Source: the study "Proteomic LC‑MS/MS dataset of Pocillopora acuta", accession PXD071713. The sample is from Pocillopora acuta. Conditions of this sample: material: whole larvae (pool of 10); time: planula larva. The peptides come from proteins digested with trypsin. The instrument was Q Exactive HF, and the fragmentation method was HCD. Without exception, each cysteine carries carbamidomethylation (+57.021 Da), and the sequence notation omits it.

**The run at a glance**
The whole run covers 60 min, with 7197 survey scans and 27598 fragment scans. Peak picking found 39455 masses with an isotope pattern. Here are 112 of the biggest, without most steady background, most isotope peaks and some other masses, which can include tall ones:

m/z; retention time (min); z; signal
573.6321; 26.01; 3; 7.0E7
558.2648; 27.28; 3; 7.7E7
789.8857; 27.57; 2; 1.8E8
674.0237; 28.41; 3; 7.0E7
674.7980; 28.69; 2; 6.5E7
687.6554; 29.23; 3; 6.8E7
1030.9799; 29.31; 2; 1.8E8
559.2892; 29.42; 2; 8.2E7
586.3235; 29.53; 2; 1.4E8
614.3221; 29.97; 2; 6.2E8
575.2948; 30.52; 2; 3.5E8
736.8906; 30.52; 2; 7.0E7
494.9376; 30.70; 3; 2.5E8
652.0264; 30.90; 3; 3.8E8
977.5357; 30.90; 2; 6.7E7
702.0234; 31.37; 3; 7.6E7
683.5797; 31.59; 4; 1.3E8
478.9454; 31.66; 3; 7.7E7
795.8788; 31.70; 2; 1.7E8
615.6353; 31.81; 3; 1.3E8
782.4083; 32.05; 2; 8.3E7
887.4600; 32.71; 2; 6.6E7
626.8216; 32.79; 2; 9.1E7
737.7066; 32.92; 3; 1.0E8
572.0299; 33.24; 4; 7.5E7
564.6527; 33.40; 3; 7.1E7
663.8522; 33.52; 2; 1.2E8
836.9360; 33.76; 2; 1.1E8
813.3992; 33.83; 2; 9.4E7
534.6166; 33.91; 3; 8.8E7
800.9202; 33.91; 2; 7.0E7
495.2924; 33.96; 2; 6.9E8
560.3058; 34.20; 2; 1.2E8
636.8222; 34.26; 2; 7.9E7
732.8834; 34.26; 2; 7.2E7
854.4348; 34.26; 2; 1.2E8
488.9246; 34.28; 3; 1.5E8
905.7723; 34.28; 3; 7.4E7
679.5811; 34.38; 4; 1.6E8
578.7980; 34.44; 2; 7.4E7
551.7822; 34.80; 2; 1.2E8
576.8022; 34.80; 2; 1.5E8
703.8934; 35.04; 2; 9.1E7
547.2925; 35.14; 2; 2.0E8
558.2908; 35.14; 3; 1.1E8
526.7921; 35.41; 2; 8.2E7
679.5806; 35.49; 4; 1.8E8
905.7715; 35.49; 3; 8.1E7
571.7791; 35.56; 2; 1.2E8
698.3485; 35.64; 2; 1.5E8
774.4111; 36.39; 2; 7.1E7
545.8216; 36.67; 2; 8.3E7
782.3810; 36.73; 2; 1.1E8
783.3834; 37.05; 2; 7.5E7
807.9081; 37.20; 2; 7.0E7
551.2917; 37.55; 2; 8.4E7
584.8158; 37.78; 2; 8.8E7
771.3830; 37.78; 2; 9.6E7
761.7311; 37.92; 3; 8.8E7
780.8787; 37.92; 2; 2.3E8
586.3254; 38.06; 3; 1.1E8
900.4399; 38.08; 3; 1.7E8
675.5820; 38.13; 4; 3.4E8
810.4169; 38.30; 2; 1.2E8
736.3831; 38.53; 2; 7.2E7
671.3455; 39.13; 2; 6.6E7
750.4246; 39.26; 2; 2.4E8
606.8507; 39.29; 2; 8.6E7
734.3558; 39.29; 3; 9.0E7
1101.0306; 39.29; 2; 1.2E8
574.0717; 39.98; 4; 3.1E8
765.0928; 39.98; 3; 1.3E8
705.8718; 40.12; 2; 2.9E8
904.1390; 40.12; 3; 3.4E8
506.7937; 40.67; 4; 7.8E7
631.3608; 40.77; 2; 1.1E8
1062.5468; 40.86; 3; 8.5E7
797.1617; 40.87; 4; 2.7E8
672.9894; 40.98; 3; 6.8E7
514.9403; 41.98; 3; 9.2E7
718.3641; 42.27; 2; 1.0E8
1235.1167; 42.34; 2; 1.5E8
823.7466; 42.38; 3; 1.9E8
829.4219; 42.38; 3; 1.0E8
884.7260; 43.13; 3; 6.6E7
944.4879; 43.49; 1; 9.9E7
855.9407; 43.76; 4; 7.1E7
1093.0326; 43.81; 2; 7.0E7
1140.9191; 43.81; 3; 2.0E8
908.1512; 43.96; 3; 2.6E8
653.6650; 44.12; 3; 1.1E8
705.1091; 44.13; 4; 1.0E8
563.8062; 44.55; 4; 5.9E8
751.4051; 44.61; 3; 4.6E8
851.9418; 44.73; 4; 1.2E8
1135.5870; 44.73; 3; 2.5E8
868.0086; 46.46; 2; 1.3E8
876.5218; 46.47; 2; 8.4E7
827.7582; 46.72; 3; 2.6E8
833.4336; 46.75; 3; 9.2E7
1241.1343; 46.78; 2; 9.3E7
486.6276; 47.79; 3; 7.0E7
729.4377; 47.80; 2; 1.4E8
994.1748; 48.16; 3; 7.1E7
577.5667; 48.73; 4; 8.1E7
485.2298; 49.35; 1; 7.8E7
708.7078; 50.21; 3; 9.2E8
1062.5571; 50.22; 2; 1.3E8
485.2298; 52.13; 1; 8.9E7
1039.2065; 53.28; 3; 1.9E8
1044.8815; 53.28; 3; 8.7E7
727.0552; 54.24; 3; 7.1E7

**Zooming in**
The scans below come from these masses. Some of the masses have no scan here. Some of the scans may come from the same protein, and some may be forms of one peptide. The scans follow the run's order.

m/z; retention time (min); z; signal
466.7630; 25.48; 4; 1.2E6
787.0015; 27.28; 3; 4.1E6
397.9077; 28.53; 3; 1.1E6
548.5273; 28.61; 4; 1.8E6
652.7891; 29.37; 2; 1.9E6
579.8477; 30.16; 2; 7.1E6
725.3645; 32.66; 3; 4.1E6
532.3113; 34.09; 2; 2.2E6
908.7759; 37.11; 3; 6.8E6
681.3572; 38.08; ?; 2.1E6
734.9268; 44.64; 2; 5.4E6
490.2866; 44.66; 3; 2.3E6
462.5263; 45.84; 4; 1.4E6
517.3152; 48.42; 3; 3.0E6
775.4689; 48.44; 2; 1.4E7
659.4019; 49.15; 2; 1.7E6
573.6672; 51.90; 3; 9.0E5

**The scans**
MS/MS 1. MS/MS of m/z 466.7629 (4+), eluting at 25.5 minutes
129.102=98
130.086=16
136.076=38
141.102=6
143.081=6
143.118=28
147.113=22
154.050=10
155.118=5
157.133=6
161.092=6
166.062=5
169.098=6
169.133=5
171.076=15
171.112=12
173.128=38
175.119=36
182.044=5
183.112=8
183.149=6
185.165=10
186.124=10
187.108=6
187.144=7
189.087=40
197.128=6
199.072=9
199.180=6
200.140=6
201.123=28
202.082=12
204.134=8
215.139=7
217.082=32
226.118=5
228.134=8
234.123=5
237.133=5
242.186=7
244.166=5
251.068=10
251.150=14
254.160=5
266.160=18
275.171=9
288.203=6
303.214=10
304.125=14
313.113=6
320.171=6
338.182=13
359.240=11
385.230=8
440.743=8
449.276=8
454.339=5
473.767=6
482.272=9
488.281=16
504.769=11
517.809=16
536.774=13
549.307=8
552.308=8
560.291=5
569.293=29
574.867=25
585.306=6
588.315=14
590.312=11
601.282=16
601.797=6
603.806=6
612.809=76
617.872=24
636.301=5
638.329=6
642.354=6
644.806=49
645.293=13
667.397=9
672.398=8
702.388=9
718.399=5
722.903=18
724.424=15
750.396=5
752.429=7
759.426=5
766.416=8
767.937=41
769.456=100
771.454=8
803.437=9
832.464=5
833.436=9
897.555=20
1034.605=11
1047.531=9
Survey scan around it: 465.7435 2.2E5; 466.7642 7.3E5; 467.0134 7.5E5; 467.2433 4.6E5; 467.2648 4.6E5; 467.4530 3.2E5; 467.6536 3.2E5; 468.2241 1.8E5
Annotated peaks:
- 175.12: y1 +R
- 288.20: y2 +L
- 359.24: y3 +A
- 488.28: y4 +E
- 672.40: y6 +AL
- 769.46: y7 +P
- 385.23: y7++
- 897.56: y8 +K
- 449.28: y8++
- 1034.61: y9 +H
- 517.81: y9++
- 617.87: y11++ +SL
- 667.40: y12++ +V
- 724.42: y13++ +N
- 767.94: y14++ +S
- 832.46: y15++ +E
- 201.12: b2 +LS
- 752.43: y7-NH3
- 759.43: y14-NH3++
- 183.11: b2-H2O
- 588.32: b11-NH3++
- 173.13: a2
- 320.17: int. SLH-H2O
- 338.18: int. SLH
Sequence: LSESNVSLHKPALEALR
Estimated probability: 99%
Could also be: none in contention

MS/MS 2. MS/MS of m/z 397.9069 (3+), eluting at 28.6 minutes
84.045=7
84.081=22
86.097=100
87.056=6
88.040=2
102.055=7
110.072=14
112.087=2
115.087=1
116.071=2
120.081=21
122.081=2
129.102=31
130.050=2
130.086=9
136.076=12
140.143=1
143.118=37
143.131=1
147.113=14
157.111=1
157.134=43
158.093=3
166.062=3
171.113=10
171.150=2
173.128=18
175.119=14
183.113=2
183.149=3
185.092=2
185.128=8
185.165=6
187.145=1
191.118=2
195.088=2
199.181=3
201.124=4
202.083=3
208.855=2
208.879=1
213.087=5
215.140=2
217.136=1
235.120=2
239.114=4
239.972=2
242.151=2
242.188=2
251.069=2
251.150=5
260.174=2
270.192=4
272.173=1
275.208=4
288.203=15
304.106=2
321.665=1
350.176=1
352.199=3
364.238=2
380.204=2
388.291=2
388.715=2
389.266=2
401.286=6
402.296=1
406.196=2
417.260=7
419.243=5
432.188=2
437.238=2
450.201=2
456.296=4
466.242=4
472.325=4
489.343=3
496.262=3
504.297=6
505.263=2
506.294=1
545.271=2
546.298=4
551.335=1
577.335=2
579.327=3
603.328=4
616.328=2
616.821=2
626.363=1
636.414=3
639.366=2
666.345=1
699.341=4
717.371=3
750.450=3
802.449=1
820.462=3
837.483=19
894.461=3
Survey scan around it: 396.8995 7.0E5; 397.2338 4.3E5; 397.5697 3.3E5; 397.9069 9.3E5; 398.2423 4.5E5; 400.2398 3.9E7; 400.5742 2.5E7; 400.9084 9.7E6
Annotated peaks:
- 147.11: y1 +K
- 275.21: y2 +K
- 388.29: y3 +I
- 489.34: y4 +T
- 636.41: y5 +F
- 750.45: y6 +N
- 837.48: y7 +S
- 419.24: y7++
- 504.30: y9++ +GI
- 185.13: b2 +AI
- 242.15: b3 +G
- 129.10: y1-H2O
- 130.09: y1-NH3
- 820.46: y7-NH3
- 157.13: a2
- 450.20: int. SNFT
- 84.08: imm K-NH3
- 86.10: imm L/I
- 87.06: imm N
- 120.08: imm F
Sequence: AIGISNFTIKK
Estimated probability: 99%
Could also be: none in contention

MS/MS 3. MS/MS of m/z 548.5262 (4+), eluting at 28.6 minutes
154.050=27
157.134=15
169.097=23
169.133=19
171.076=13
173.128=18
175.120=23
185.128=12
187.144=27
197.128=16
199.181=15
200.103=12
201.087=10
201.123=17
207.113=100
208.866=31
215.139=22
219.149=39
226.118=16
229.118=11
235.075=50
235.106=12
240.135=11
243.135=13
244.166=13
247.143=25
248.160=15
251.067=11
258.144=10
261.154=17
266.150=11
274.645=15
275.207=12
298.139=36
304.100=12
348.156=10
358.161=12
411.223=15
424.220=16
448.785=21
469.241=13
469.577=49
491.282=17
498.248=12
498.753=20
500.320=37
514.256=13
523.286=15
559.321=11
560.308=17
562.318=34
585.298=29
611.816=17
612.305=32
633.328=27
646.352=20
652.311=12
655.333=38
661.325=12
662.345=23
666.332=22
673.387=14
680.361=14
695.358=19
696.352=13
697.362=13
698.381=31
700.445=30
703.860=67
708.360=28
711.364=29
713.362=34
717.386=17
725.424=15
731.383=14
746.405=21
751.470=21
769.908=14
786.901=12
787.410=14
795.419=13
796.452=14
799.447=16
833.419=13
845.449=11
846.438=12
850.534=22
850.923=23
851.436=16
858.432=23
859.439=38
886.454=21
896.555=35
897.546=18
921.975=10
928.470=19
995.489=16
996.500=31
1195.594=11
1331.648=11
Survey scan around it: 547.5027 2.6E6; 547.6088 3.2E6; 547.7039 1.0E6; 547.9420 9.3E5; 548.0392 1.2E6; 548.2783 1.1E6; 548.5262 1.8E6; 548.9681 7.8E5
Annotated peaks:
- 275.21: y2 +KK
- 491.28: y4 +SE
- 562.32: y5 +A
- 1331.65: y11
- 666.33: y11++
- 786.90: y14++ +AAV
- 850.92: y16++ +GA
- 886.45: y17++ +A
- 921.98: y18++ +A
- 235.08: b2 +SM[Oxidation]
- 348.16: b3 +I
- 859.44: b10
- 996.50: b11 +H
- 498.75: b11++
- 171.08: b2-CH4SO
Sequence: SM[Oxidation]IAAGAAAVHFEDQLASEKK with an M+1 precursor
Estimated probability: 99%
Could also be: none in contention

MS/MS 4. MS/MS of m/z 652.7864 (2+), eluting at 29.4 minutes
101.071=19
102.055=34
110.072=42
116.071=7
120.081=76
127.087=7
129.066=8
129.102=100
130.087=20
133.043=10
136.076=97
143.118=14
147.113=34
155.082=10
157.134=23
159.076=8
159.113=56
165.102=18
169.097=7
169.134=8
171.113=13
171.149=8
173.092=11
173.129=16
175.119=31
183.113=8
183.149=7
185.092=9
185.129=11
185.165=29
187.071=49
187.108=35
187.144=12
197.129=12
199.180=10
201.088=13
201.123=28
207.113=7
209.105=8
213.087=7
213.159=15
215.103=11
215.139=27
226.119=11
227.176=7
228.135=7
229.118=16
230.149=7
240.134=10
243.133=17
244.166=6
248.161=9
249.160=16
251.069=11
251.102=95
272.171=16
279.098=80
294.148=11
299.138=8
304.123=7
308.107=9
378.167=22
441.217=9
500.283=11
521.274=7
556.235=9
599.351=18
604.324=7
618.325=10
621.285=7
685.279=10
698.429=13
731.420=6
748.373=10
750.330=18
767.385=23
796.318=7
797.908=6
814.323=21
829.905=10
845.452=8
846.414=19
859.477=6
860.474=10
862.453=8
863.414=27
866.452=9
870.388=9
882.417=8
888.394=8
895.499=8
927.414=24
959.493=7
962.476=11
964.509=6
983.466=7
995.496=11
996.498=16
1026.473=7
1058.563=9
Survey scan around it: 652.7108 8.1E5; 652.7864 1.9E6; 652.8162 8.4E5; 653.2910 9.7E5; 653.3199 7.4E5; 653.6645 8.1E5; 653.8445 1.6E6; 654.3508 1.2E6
Annotated peaks:
- 147.11: y1 +K
- 294.15: y2 +M[Oxidation]
- 441.22: y3 +F
- 556.24: y4 +D
- 685.28: y5 +E
- 814.32: y6 +E
- 927.41: y7 +I
- 1026.47: y8 +V
- 279.10: b2 +DY
- 378.17: b3 +V
- 129.10: y1-H2O
- 130.09: y1-NH3
- 230.15: y2-CH4SO
- 621.29: y5-CH4SO
- 750.33: y6-CH4SO
- 796.32: y6-H2O
- 863.41: y7-CH4SO
- 962.48: y8-CH4SO
- 251.10: a2
- 102.06: imm E
- 120.08: imm F
- 136.08: imm Y
Sequence: DYVIEEDFM[Oxidation]K
Estimated probability: 99%
Could also be: none in contention

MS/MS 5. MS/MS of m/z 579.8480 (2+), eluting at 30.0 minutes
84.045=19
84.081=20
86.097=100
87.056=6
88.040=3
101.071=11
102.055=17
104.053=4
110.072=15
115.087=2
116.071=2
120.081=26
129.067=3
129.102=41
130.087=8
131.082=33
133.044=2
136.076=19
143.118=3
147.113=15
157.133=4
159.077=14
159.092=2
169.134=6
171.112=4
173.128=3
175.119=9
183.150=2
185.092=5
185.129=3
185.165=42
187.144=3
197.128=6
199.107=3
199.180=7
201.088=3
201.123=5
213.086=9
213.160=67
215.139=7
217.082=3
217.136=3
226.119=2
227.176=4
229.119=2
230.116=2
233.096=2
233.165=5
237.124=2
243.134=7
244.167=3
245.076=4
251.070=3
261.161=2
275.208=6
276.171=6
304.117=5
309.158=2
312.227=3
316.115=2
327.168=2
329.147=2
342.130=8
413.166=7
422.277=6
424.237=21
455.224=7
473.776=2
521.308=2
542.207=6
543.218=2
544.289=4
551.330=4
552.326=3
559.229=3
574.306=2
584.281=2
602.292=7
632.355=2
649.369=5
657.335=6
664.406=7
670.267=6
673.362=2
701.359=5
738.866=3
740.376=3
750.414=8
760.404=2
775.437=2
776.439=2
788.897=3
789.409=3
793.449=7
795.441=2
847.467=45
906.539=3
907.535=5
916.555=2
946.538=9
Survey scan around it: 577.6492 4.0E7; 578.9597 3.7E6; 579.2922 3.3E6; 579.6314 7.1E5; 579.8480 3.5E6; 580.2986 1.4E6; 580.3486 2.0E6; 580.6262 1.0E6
Annotated peaks:
- 147.11: y1 +K
- 521.31: y4 +QFV
- 649.37: y5 +Q
- 750.41: y6 +T
- 847.47: y7 +P
- 424.24: y7++
- 946.54: y8 +V
- 473.78: y8++
- 213.16: b2 +VL
- 312.23: b3 +V
- 129.10: y1-H2O
- 130.09: y1-NH3
- 185.17: a2
- 169.13: int. VP-CO
- 171.11: int. PT-CO
- 197.13: int. VP
- 199.11: int. PT
- 309.16: int. PTQ-H2O
- 327.17: int. PTQ
- 455.22: int. PTQQ
- 602.29: int. PTQQF
- 701.36: int. PTQQFV
- 84.05: imm Q-NH3
- 84.08: imm K-NH3
- 86.10: imm L/I
- 101.07: imm Q
- 120.08: imm F
Sequence: VLVPTQQFVK
Estimated probability: 99%
Could also be: none in contention

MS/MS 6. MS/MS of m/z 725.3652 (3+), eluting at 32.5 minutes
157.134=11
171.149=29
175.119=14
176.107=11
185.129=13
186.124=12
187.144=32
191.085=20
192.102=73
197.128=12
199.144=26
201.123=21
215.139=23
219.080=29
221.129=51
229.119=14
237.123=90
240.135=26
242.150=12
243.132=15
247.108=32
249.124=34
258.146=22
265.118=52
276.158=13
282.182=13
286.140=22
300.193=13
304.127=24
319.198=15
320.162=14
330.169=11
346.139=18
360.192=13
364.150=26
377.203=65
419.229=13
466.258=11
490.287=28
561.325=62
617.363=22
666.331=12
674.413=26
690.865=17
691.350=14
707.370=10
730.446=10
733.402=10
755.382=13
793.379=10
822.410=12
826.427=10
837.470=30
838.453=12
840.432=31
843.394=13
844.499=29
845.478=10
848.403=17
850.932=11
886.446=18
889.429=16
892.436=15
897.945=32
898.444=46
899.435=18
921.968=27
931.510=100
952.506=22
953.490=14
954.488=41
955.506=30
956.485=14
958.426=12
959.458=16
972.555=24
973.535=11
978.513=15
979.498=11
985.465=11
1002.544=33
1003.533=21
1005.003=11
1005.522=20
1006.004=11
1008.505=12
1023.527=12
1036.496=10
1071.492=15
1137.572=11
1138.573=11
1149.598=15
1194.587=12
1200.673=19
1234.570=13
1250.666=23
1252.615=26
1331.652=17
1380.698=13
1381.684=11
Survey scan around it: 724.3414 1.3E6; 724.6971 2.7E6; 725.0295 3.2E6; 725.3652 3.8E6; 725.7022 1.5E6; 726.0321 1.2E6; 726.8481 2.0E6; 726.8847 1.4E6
Annotated peaks:
- 1194.59: y10
- 1331.65: y11 +H
- 666.33: y11++
- 822.41: y15++
- 850.93: y16++ +G
- 886.45: y17++ +A
- 921.97: y18++ +A
- 978.51: y19++ +I
- 219.08: b2 +SM
- 191.09: a2
Sequence: SMIAAGAAAVHFEDQLASEKK
Estimated probability: 90%
Could also be: none in contention

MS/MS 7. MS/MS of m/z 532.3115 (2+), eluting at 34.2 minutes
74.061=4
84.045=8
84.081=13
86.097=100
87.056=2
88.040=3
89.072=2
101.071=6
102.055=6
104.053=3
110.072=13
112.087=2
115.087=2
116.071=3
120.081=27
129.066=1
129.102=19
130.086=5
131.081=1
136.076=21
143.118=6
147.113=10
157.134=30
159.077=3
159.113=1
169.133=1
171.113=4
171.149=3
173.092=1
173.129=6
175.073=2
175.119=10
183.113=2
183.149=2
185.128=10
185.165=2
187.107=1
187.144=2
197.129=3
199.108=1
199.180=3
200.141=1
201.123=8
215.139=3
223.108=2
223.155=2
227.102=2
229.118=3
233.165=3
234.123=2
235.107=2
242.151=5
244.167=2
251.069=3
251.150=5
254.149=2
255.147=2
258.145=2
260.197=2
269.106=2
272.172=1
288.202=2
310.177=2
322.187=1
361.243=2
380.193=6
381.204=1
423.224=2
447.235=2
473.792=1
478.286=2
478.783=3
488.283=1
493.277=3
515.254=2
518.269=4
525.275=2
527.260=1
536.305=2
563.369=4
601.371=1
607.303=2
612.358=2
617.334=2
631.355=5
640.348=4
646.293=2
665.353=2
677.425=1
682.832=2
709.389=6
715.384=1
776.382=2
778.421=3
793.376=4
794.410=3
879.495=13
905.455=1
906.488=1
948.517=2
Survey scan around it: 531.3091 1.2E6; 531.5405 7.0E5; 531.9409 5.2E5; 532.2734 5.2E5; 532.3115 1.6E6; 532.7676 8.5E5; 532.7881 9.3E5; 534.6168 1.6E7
Against scan 2, the neutral mass is about 128.09 Da lighter. Shared peaks include scan 2's b2, b3 and y1. Shifted by that mass: that scan's y3 to 260.20 (y2 here), y4 to 361.24 (y3 here), y7 to 709.39 (y6 here).
Annotated peaks:
- 147.11: y1 +K
- 260.20: y2 +I
- 361.24: y3 +T
- 709.39: y6 +SNF
- 879.50: y8 +GI
- 185.13: b2 +AI
- 242.15: b3 +G
- 129.10: y1-H2O
- 130.09: y1-NH3
- 488.28: y9-NH3++
- 157.13: a2
- 143.12: int. IG-CO
- 171.11: int. IG
- 173.13: int. IS-CO
- 183.11: int. IS-H2O
- 187.14: int. TI-CO
- 197.13: int. TI-H2O
- 201.12: int. IS
- 215.14: int. TI
- 258.15: int. GIS
- 74.06: imm T
- 84.08: imm K-NH3
- 86.10: imm L/I
- 87.06: imm N
- 120.08: imm F
Sequence: AIGISNFTIK
Estimated probability: 99%
Could also be: none in contention

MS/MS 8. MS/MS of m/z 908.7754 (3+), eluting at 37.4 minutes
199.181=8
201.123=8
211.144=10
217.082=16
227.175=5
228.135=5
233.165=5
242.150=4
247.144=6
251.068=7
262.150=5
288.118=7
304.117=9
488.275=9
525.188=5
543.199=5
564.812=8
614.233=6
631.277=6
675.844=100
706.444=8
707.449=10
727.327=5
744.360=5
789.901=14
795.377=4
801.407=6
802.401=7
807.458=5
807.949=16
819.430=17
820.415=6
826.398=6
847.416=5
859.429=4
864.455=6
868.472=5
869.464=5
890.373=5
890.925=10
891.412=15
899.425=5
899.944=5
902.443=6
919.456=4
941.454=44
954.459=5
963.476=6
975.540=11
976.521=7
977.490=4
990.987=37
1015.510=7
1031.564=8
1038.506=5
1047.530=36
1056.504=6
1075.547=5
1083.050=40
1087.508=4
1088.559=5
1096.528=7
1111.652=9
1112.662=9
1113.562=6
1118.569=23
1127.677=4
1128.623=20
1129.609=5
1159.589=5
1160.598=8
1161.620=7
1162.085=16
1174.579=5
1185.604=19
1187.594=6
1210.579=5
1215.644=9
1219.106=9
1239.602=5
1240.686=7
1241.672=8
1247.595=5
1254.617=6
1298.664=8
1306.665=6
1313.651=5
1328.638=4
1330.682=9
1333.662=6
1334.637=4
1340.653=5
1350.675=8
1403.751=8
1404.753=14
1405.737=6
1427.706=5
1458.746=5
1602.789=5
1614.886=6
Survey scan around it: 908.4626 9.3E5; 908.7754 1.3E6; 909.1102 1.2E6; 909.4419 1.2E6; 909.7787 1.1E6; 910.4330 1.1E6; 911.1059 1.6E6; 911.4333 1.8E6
Annotated peaks:
- 819.43: y7
- 975.54: y8 +R
- 488.28: y8++
- 1350.68: y11 +PYD
- 675.84: y11++
- 789.90: y13++ +ID
- 847.42: y14++ +D
- 890.93: y15++ +S
- 941.45: y16++ +T
- 990.99: y17++ +V
- 1047.53: y18++ +L
- 1083.05: y19++ +A
- 1118.57: y20++ +A
- 1162.09: y21++ +S
- 1219.11: y22++ +N
- 1254.62: y23++ +A
- 217.08: b2 +TD
- 288.12: b3 +A
- 631.28: b7
- 744.36: b8 +L
- 1333.66: y11-NH3
- 1210.58: y22-NH3++
- 543.20: b6-NH3
- 727.33: b8-NH3
- 826.40: b9-NH3
- 201.12: int. VT
- 304.12: int. TSD
Sequence: TDANSAALVTSDIDPYDRPFLTGER
Estimated probability: 99%
Could also be: none in contention

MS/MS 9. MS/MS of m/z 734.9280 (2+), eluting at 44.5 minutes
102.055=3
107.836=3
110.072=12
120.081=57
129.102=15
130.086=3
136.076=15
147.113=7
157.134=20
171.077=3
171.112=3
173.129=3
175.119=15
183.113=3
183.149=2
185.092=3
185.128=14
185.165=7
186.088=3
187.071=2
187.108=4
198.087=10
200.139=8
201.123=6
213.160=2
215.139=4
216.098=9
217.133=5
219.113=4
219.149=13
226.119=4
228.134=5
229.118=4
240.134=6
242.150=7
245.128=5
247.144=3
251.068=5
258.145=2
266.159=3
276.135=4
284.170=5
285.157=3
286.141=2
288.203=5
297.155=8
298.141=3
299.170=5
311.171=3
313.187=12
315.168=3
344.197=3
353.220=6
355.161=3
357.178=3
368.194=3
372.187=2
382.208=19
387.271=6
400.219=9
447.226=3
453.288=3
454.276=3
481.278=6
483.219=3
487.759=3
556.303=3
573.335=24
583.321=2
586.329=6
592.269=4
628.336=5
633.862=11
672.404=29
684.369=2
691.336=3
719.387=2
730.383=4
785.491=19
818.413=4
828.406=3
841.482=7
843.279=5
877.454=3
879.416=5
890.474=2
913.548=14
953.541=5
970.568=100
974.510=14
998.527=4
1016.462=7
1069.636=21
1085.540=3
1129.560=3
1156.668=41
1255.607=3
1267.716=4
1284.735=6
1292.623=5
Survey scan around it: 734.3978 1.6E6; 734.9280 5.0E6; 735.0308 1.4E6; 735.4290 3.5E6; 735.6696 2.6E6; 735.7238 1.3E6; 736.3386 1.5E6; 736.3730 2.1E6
Annotated peaks:
- 175.12: y1 +R
- 288.20: y2 +L
- 387.27: y3 +V
- 573.34: y5 +GE
- 672.40: y6 +V
- 785.49: y7 +I
- 913.55: y8 +Q
- 970.57: y9 +G
- 1069.64: y10 +V
- 1156.67: y11 +S
- 1284.74: y12 +Q
- 185.13: b2 +AL
- 313.19: b3 +Q
- 400.22: b4 +S
- 684.37: b7 +VGQ
- 953.54: b10 +IVG
- 633.86: y12-H2O++
- 382.21: b4-H2O
- 481.28: b5-H2O
- 157.13: a2
- 185.17: int. IV-CO
- 186.09: int. GQ
- 187.07: int. GE
- 187.11: int. SV
- 198.09: int. QS-H2O
- 201.12: int. EV-CO
- 213.16: int. IV
- 216.10: int. QS
- 229.12: int. EV
- 242.15: int. LQ
- 285.16: int. VGQ
- 286.14: int. VGE
- 297.16: int. QSV-H2O
- 299.17: int. GQI
- 315.17: int. QSV
- 372.19: int. QSVG
- 102.06: imm E
Sequence: ALQSVGQIVGEVLR
Estimated probability: 99%
Could also be: none in contention

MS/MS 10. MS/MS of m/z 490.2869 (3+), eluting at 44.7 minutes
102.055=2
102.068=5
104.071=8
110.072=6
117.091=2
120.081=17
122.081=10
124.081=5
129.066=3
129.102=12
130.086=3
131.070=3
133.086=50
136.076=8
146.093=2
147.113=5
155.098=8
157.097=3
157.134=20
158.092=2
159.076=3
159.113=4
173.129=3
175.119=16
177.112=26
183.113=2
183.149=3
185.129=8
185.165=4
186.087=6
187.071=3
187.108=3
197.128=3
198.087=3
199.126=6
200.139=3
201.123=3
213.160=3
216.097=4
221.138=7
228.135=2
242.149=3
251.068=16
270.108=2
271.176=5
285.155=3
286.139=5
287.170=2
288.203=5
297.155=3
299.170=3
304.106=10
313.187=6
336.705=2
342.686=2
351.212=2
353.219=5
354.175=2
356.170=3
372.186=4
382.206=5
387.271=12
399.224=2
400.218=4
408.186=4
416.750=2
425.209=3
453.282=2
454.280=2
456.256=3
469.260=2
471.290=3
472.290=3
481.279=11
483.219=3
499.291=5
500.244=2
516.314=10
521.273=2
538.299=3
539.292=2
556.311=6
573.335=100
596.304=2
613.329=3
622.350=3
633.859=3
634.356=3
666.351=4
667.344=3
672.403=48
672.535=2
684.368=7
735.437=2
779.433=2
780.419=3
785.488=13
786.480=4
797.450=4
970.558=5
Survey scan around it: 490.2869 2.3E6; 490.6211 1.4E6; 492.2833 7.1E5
The same neutral mass as scan 9, at another charge and at about the same time. The peaks in common include scan 9's b7, y1, y2, y3, y5, y6, y7 and y9.
Annotated peaks:
- 175.12: y1 +R
- 288.20: y2 +L
- 387.27: y3 +V
- 516.31: y4 +E
- 573.34: y5 +G
- 287.17: y5++
- 672.40: y6 +V
- 336.71: y6++
- 785.49: y7 +I
- 970.56: y9 +GQ
- 185.13: b2 +AL
- 313.19: b3 +Q
- 400.22: b4 +S
- 499.29: b5 +V
- 556.31: b6 +G
- 684.37: b7 +Q
- 797.45: b8 +I
- 158.09: y1-NH3
- 271.18: y2-NH3
- 633.86: y12-H2O++
- 634.36: y12-NH3++
- 382.21: b4-H2O
- 481.28: b5-H2O
- 538.30: b6-H2O
- 666.35: b7-H2O
- 667.34: b7-NH3
- 779.43: b8-H2O
- 780.42: b8-NH3
- 157.13: a2
- 471.29: a5
- 129.10: int. VG-CO
- 157.10: int. VG
- 159.08: int. GE-CO
- 159.11: int. SV-CO
- 185.17: int. IV-CO
- 186.09: int. GQ
- 187.07: int. GE
- 187.11: int. SV
- 198.09: int. QS-H2O
- 213.16: int. IV
- 216.10: int. QS
- 242.15: int. LQ
- 285.16: int. VGQ
- 286.14: int. VGE
- 299.17: int. GQI
- 372.19: int. QSVG
- 399.22: int. IVGE
- 102.06: imm E
Sequence: ALQSVGQIVGEVLR
Estimated probability: 99%
Could also be: none in contention

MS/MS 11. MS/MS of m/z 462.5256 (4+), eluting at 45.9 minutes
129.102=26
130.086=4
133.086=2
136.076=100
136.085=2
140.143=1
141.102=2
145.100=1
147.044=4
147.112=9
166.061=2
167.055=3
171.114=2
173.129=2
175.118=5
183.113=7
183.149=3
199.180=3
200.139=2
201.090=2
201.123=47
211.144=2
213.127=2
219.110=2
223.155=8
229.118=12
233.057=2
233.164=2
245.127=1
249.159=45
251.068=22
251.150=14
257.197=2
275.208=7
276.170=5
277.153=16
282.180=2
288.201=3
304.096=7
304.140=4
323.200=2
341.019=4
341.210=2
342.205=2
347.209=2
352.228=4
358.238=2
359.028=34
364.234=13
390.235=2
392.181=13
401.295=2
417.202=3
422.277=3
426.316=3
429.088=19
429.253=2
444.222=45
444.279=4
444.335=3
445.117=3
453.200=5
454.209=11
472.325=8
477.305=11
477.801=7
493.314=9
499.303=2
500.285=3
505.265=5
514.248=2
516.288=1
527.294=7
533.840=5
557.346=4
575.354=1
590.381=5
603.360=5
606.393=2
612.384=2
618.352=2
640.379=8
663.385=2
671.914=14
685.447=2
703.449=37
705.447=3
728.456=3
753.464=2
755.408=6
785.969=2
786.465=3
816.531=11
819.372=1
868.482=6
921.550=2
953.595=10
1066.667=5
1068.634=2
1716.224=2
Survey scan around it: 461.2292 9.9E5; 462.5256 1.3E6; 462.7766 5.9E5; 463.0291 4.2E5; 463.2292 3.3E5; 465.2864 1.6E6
Annotated peaks:
- 147.11: y1 +K
- 275.21: y2 +K
- 422.28: y3 +F
- 493.31: y4 +A
- 606.39: y5 +L
- 703.45: y6 +P
- 352.23: y6++
- 816.53: y7 +I
- 953.60: y8 +H
- 477.31: y8++
- 1066.67: y9 +I
- 533.84: y9++
- 590.38: y10++ +L
- 671.91: y11++ +Y
- 728.46: y12++ +L
- 785.97: y13++ +D
- 277.15: b2 +YL
- 392.18: b3 +D
- 505.27: b4 +L
- 129.10: y1-H2O
- 130.09: y1-NH3
- 257.20: y2-H2O
- 249.16: a2
- 183.15: int. IP-CO
- 201.12: int. LD-CO
- 211.14: int. IP
- 219.11: int. AF
- 223.16: int. IH-CO
- 229.12: int. LD
- 251.15: int. IH
- 276.17: int. FK
- 282.18: int. PLA
- 347.21: int. AFK
- 364.23: int. LIH
- 390.24: int. LYL
- 527.29: int. YLIH
- 557.35: int. PLAFK
- 136.08: imm Y
- 786.47: y13++ M+1
Sequence: YLDLYLIHIPLAFKK
Estimated probability: 99%
Could also be: none in contention

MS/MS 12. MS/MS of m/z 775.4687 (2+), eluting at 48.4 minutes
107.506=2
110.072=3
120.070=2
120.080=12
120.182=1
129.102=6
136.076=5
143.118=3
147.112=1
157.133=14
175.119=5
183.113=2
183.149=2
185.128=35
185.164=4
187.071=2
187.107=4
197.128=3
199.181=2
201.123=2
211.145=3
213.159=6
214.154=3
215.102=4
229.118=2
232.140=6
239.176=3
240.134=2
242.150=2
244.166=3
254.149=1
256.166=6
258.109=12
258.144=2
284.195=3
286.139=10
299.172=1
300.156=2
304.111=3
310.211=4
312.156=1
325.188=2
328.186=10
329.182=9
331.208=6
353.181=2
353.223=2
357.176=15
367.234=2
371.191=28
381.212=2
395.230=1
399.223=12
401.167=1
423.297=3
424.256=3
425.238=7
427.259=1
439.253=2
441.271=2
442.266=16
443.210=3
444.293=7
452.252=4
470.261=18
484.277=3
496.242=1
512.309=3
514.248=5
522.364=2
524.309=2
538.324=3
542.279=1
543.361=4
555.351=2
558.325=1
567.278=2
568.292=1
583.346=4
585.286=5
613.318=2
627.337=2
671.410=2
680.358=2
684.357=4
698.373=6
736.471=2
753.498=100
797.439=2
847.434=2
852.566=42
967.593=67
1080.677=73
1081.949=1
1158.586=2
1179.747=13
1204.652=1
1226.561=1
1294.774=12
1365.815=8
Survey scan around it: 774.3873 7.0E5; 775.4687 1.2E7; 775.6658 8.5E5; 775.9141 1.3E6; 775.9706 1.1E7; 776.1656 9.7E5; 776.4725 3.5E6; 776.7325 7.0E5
Annotated peaks:
- 175.12: y1 +R
- 232.14: y2 +G
- 331.21: y3 +V
- 444.29: y4 +I
- 543.36: y5 +V
- 753.50: y7 +PI
- 852.57: y8 +V
- 967.59: y9 +D
- 1080.68: y10 +L
- 1179.75: y11 +V
- 1294.77: y12 +D
- 1365.82: y13 +A
- 185.13: b2 +LA
- 256.17: b3 +A
- 371.19: b4 +D
- 470.26: b5 +V
- 583.35: b6 +L
- 698.37: b7 +D
- 797.44: b8 +V
- 736.47: y7-NH3
- 353.18: b4-H2O
- 452.25: b5-H2O
- 680.36: b7-H2O
- 157.13: a2
- 442.27: a5
- 555.35: a6
- 183.15: int. PI-CO
- 185.16: int. VL-CO
- 187.07: int. AD
- 187.11: int. DV-CO
- 197.13: int. VP
- 201.12: int. LD-CO
- 211.15: int. PI
- 213.16: int. VL
- 215.10: int. DV
- 229.12: int. LD
- 258.11: int. AAD
- 286.14: int. ADV
- 310.21: int. VPI
- 312.16: int. DVP
- 328.19: int. DVL
- 357.18: int. AADV
- 399.22: int. ADVL
- 423.30: int. PIVI
- 425.24: int. LDVP
- 443.21: int. DVLD
- 522.36: int. PIVIV
Sequence: LAADVLDVPIVIVGR
Estimated probability: 99%
Could also be: none in contention

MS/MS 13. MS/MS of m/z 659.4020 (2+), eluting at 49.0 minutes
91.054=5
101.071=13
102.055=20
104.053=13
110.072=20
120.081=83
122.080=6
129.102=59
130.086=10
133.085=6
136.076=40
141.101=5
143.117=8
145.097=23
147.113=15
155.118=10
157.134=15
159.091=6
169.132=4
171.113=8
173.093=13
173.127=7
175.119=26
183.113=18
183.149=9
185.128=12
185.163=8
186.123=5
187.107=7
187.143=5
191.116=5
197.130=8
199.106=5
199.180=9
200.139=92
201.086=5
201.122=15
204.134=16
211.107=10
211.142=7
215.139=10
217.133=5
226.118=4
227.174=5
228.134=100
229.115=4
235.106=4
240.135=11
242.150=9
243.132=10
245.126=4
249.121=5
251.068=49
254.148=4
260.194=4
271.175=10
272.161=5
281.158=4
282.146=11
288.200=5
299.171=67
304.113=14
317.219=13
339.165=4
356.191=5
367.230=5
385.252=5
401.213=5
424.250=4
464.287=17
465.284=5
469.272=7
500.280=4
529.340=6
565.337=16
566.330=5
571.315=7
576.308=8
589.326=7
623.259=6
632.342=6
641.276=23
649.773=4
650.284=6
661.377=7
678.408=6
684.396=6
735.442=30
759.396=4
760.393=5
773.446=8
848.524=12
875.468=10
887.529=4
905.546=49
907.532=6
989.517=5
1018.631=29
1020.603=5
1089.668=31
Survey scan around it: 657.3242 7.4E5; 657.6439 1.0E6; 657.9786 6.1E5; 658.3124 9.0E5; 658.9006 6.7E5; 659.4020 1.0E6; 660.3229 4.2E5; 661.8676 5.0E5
Annotated peaks:
- 147.11: y1 +K
- 204.13: y2 +G
- 317.22: y3 +L
- 464.29: y4 +F
- 565.34: y5 +T
- 735.44: y7 +GL
- 848.52: y8 +L
- 905.55: y9 +G
- 1018.63: y10 +L
- 1089.67: y11 +A
- 228.13: b2 +NL
- 299.17: b3 +A
- 469.27: b5 +LG
- 129.10: y1-H2O
- 130.09: y1-NH3
- 186.12: y2-H2O
- 187.11: y2-NH3
- 887.53: y9-H2O
- 211.11: b2-NH3
- 281.16: b3-H2O
- 282.15: b3-NH3
- 200.14: a2
- 271.18: a3
- 143.12: int. LG-CO
- 157.13: int. LA-CO
- 171.11: int. LG
- 185.13: int. LA
- 187.14: int. LT-CO
- 197.13: int. LT-H2O
- 215.14: int. LT
- 242.15: int. ALG
- 249.12: int. TF
- 254.15: int. GLT-H2O
- 272.16: int. GLT
- 120.08: imm F
Sequence: NLALGLGLTFLGK with an M+1 precursor
Estimated probability: 99%
Could also be: none in contention

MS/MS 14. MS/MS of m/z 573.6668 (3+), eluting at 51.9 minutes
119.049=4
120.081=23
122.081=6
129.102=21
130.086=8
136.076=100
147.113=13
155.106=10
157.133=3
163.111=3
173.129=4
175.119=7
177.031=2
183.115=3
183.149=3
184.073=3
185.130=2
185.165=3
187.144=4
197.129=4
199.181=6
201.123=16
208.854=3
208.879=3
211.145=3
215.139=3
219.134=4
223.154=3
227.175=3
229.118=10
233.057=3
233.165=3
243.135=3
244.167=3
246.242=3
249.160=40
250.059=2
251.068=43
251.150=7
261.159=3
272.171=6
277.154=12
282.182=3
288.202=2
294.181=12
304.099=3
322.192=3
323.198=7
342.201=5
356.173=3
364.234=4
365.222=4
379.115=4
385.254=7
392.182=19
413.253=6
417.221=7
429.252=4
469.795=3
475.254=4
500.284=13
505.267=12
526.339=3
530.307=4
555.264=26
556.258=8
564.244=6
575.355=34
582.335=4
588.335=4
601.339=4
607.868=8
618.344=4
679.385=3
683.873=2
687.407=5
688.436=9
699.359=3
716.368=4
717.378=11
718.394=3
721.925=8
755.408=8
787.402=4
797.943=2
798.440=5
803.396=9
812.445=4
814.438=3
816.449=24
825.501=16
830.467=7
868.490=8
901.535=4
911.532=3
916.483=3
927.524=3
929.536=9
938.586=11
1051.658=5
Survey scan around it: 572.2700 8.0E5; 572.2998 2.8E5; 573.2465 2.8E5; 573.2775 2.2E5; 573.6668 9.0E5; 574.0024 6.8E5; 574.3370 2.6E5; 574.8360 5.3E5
Compared with scan 11, this peptide measures about 128.09 Da lighter. Recurring here: that scan's b2, b3, b4 and y1. Shifted by that mass: scan 11's y3 to 294.18 (y2 here), y4 to 365.22 (y3 here), y6 to 575.36 (y5 here), y7 to 688.44 (y6 here), y8 to 825.50 (y7 here).
Annotated peaks:
- 147.11: y1 +K
- 294.18: y2 +F
- 365.22: y3 +A
- 183.12: y3++
- 575.36: y5 +PL
- 688.44: y6 +I
- 825.50: y7 +H
- 413.25: y7++
- 938.59: y8 +I
- 469.80: y8++
- 1051.66: y9 +L
- 526.34: y9++
- 607.87: y10++ +Y
- 721.93: y12++ +DL
- 277.15: b2 +YL
- 392.18: b3 +D
- 505.27: b4 +L
- 129.10: y1-H2O
- 130.09: y1-NH3
- 249.16: a2
- 157.13: int. LA-CO
- 183.15: int. IP-CO
- 185.13: int. LA
- 199.18: int. LI-CO
- 201.12: int. LD-CO
- 211.15: int. IP
- 223.15: int. IH-CO
- 227.18: int. LI
- 229.12: int. LD
- 251.15: int. IH
- 282.18: int. PLA
- 342.20: int. LDL
- 364.23: int. LIH
- 429.25: int. PLAF
- 120.08: imm F
- 136.08: imm Y
Sequence: YLDLYLIHIPLAFK
Estimated probability: 99%
Could also be: none in contention

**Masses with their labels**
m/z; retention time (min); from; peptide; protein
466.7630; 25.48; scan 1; LSESNVSLHKPALEALR; 26S proteasome non-ATPase regulatory subunit 2 (A0A3M6T9H8)
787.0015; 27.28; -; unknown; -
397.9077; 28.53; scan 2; AIGISNFTIKK; NADP-dependent oxidoreductase domain-containing protein (A0AAU9WP74)
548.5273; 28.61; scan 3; SM[Oxidation]IAAGAAAVHFEDQLASEKK with an M+1 precursor; isocitrate lyase (A0AAU9XKU0)
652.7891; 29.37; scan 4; DYVIEEDFM[Oxidation]K; AAA+ ATPase domain-containing protein (A0A3M6TL43)
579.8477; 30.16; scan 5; VLVPTQQFVK; isocitrate lyase (A0AAU9XKU0)
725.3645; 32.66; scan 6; SMIAAGAAAVHFEDQLASEKK; isocitrate lyase (A0AAU9XKU0)
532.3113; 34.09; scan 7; AIGISNFTIK; NADP-dependent oxidoreductase domain-containing protein (A0AAU9WP74)
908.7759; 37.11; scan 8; TDANSAALVTSDIDPYDRPFLTGER; isocitrate lyase (A0AAU9XKU0)
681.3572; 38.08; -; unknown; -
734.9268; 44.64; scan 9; ALQSVGQIVGEVLR; AAA+ ATPase domain-containing protein (A0A3M6TL43)
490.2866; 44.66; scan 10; ALQSVGQIVGEVLR; AAA+ ATPase domain-containing protein (A0A3M6TL43)
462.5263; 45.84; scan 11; YLDLYLIHIPLAFKK; NADP-dependent oxidoreductase domain-containing protein (A0AAU9WP74)
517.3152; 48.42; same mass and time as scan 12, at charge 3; LAADVLDVPIVIVGR; isocitrate lyase (A0AAU9XKU0)
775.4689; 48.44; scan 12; LAADVLDVPIVIVGR; isocitrate lyase (A0AAU9XKU0)
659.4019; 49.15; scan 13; NLALGLGLTFLGK with an M+1 precursor; 26S proteasome non-ATPase regulatory subunit 2 (A0A3M6T9H8)
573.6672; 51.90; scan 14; YLDLYLIHIPLAFK; NADP-dependent oxidoreductase domain-containing protein (A0AAU9WP74)

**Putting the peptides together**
- Scans 1 and 13: 2 peptides of 26S proteasome non-ATPase regulatory subunit 2 (pdam_00020149, A0A3M6T9H8, Pocillopora damicornis). These scans cover residues 53-69 and 549-561 of its 937 residues.
- Scans 2, 7, 11 and 14: 4 peptides of NADP-dependent oxidoreductase domain-containing protein (PMEA_00008692, A0AAU9WP74, Pocillopora meandrina). These scans cover residues 95-109 and 147-157 of its 309 residues.
- Scans 3, 5, 6, 8 and 12: 4 peptides of isocitrate lyase (PMEA_00025214, A0AAU9XKU0, Pocillopora meandrina). These scans cover residues 157-177, 185-194 and 201-240 of its 426 residues.
- Scans 4, 9 and 10: 2 peptides of AAA+ ATPase domain-containing protein (pdam_00001335, A0A3M6TL43, Pocillopora damicornis). These scans cover residues 76-89 and 387-396 of its 416 residues.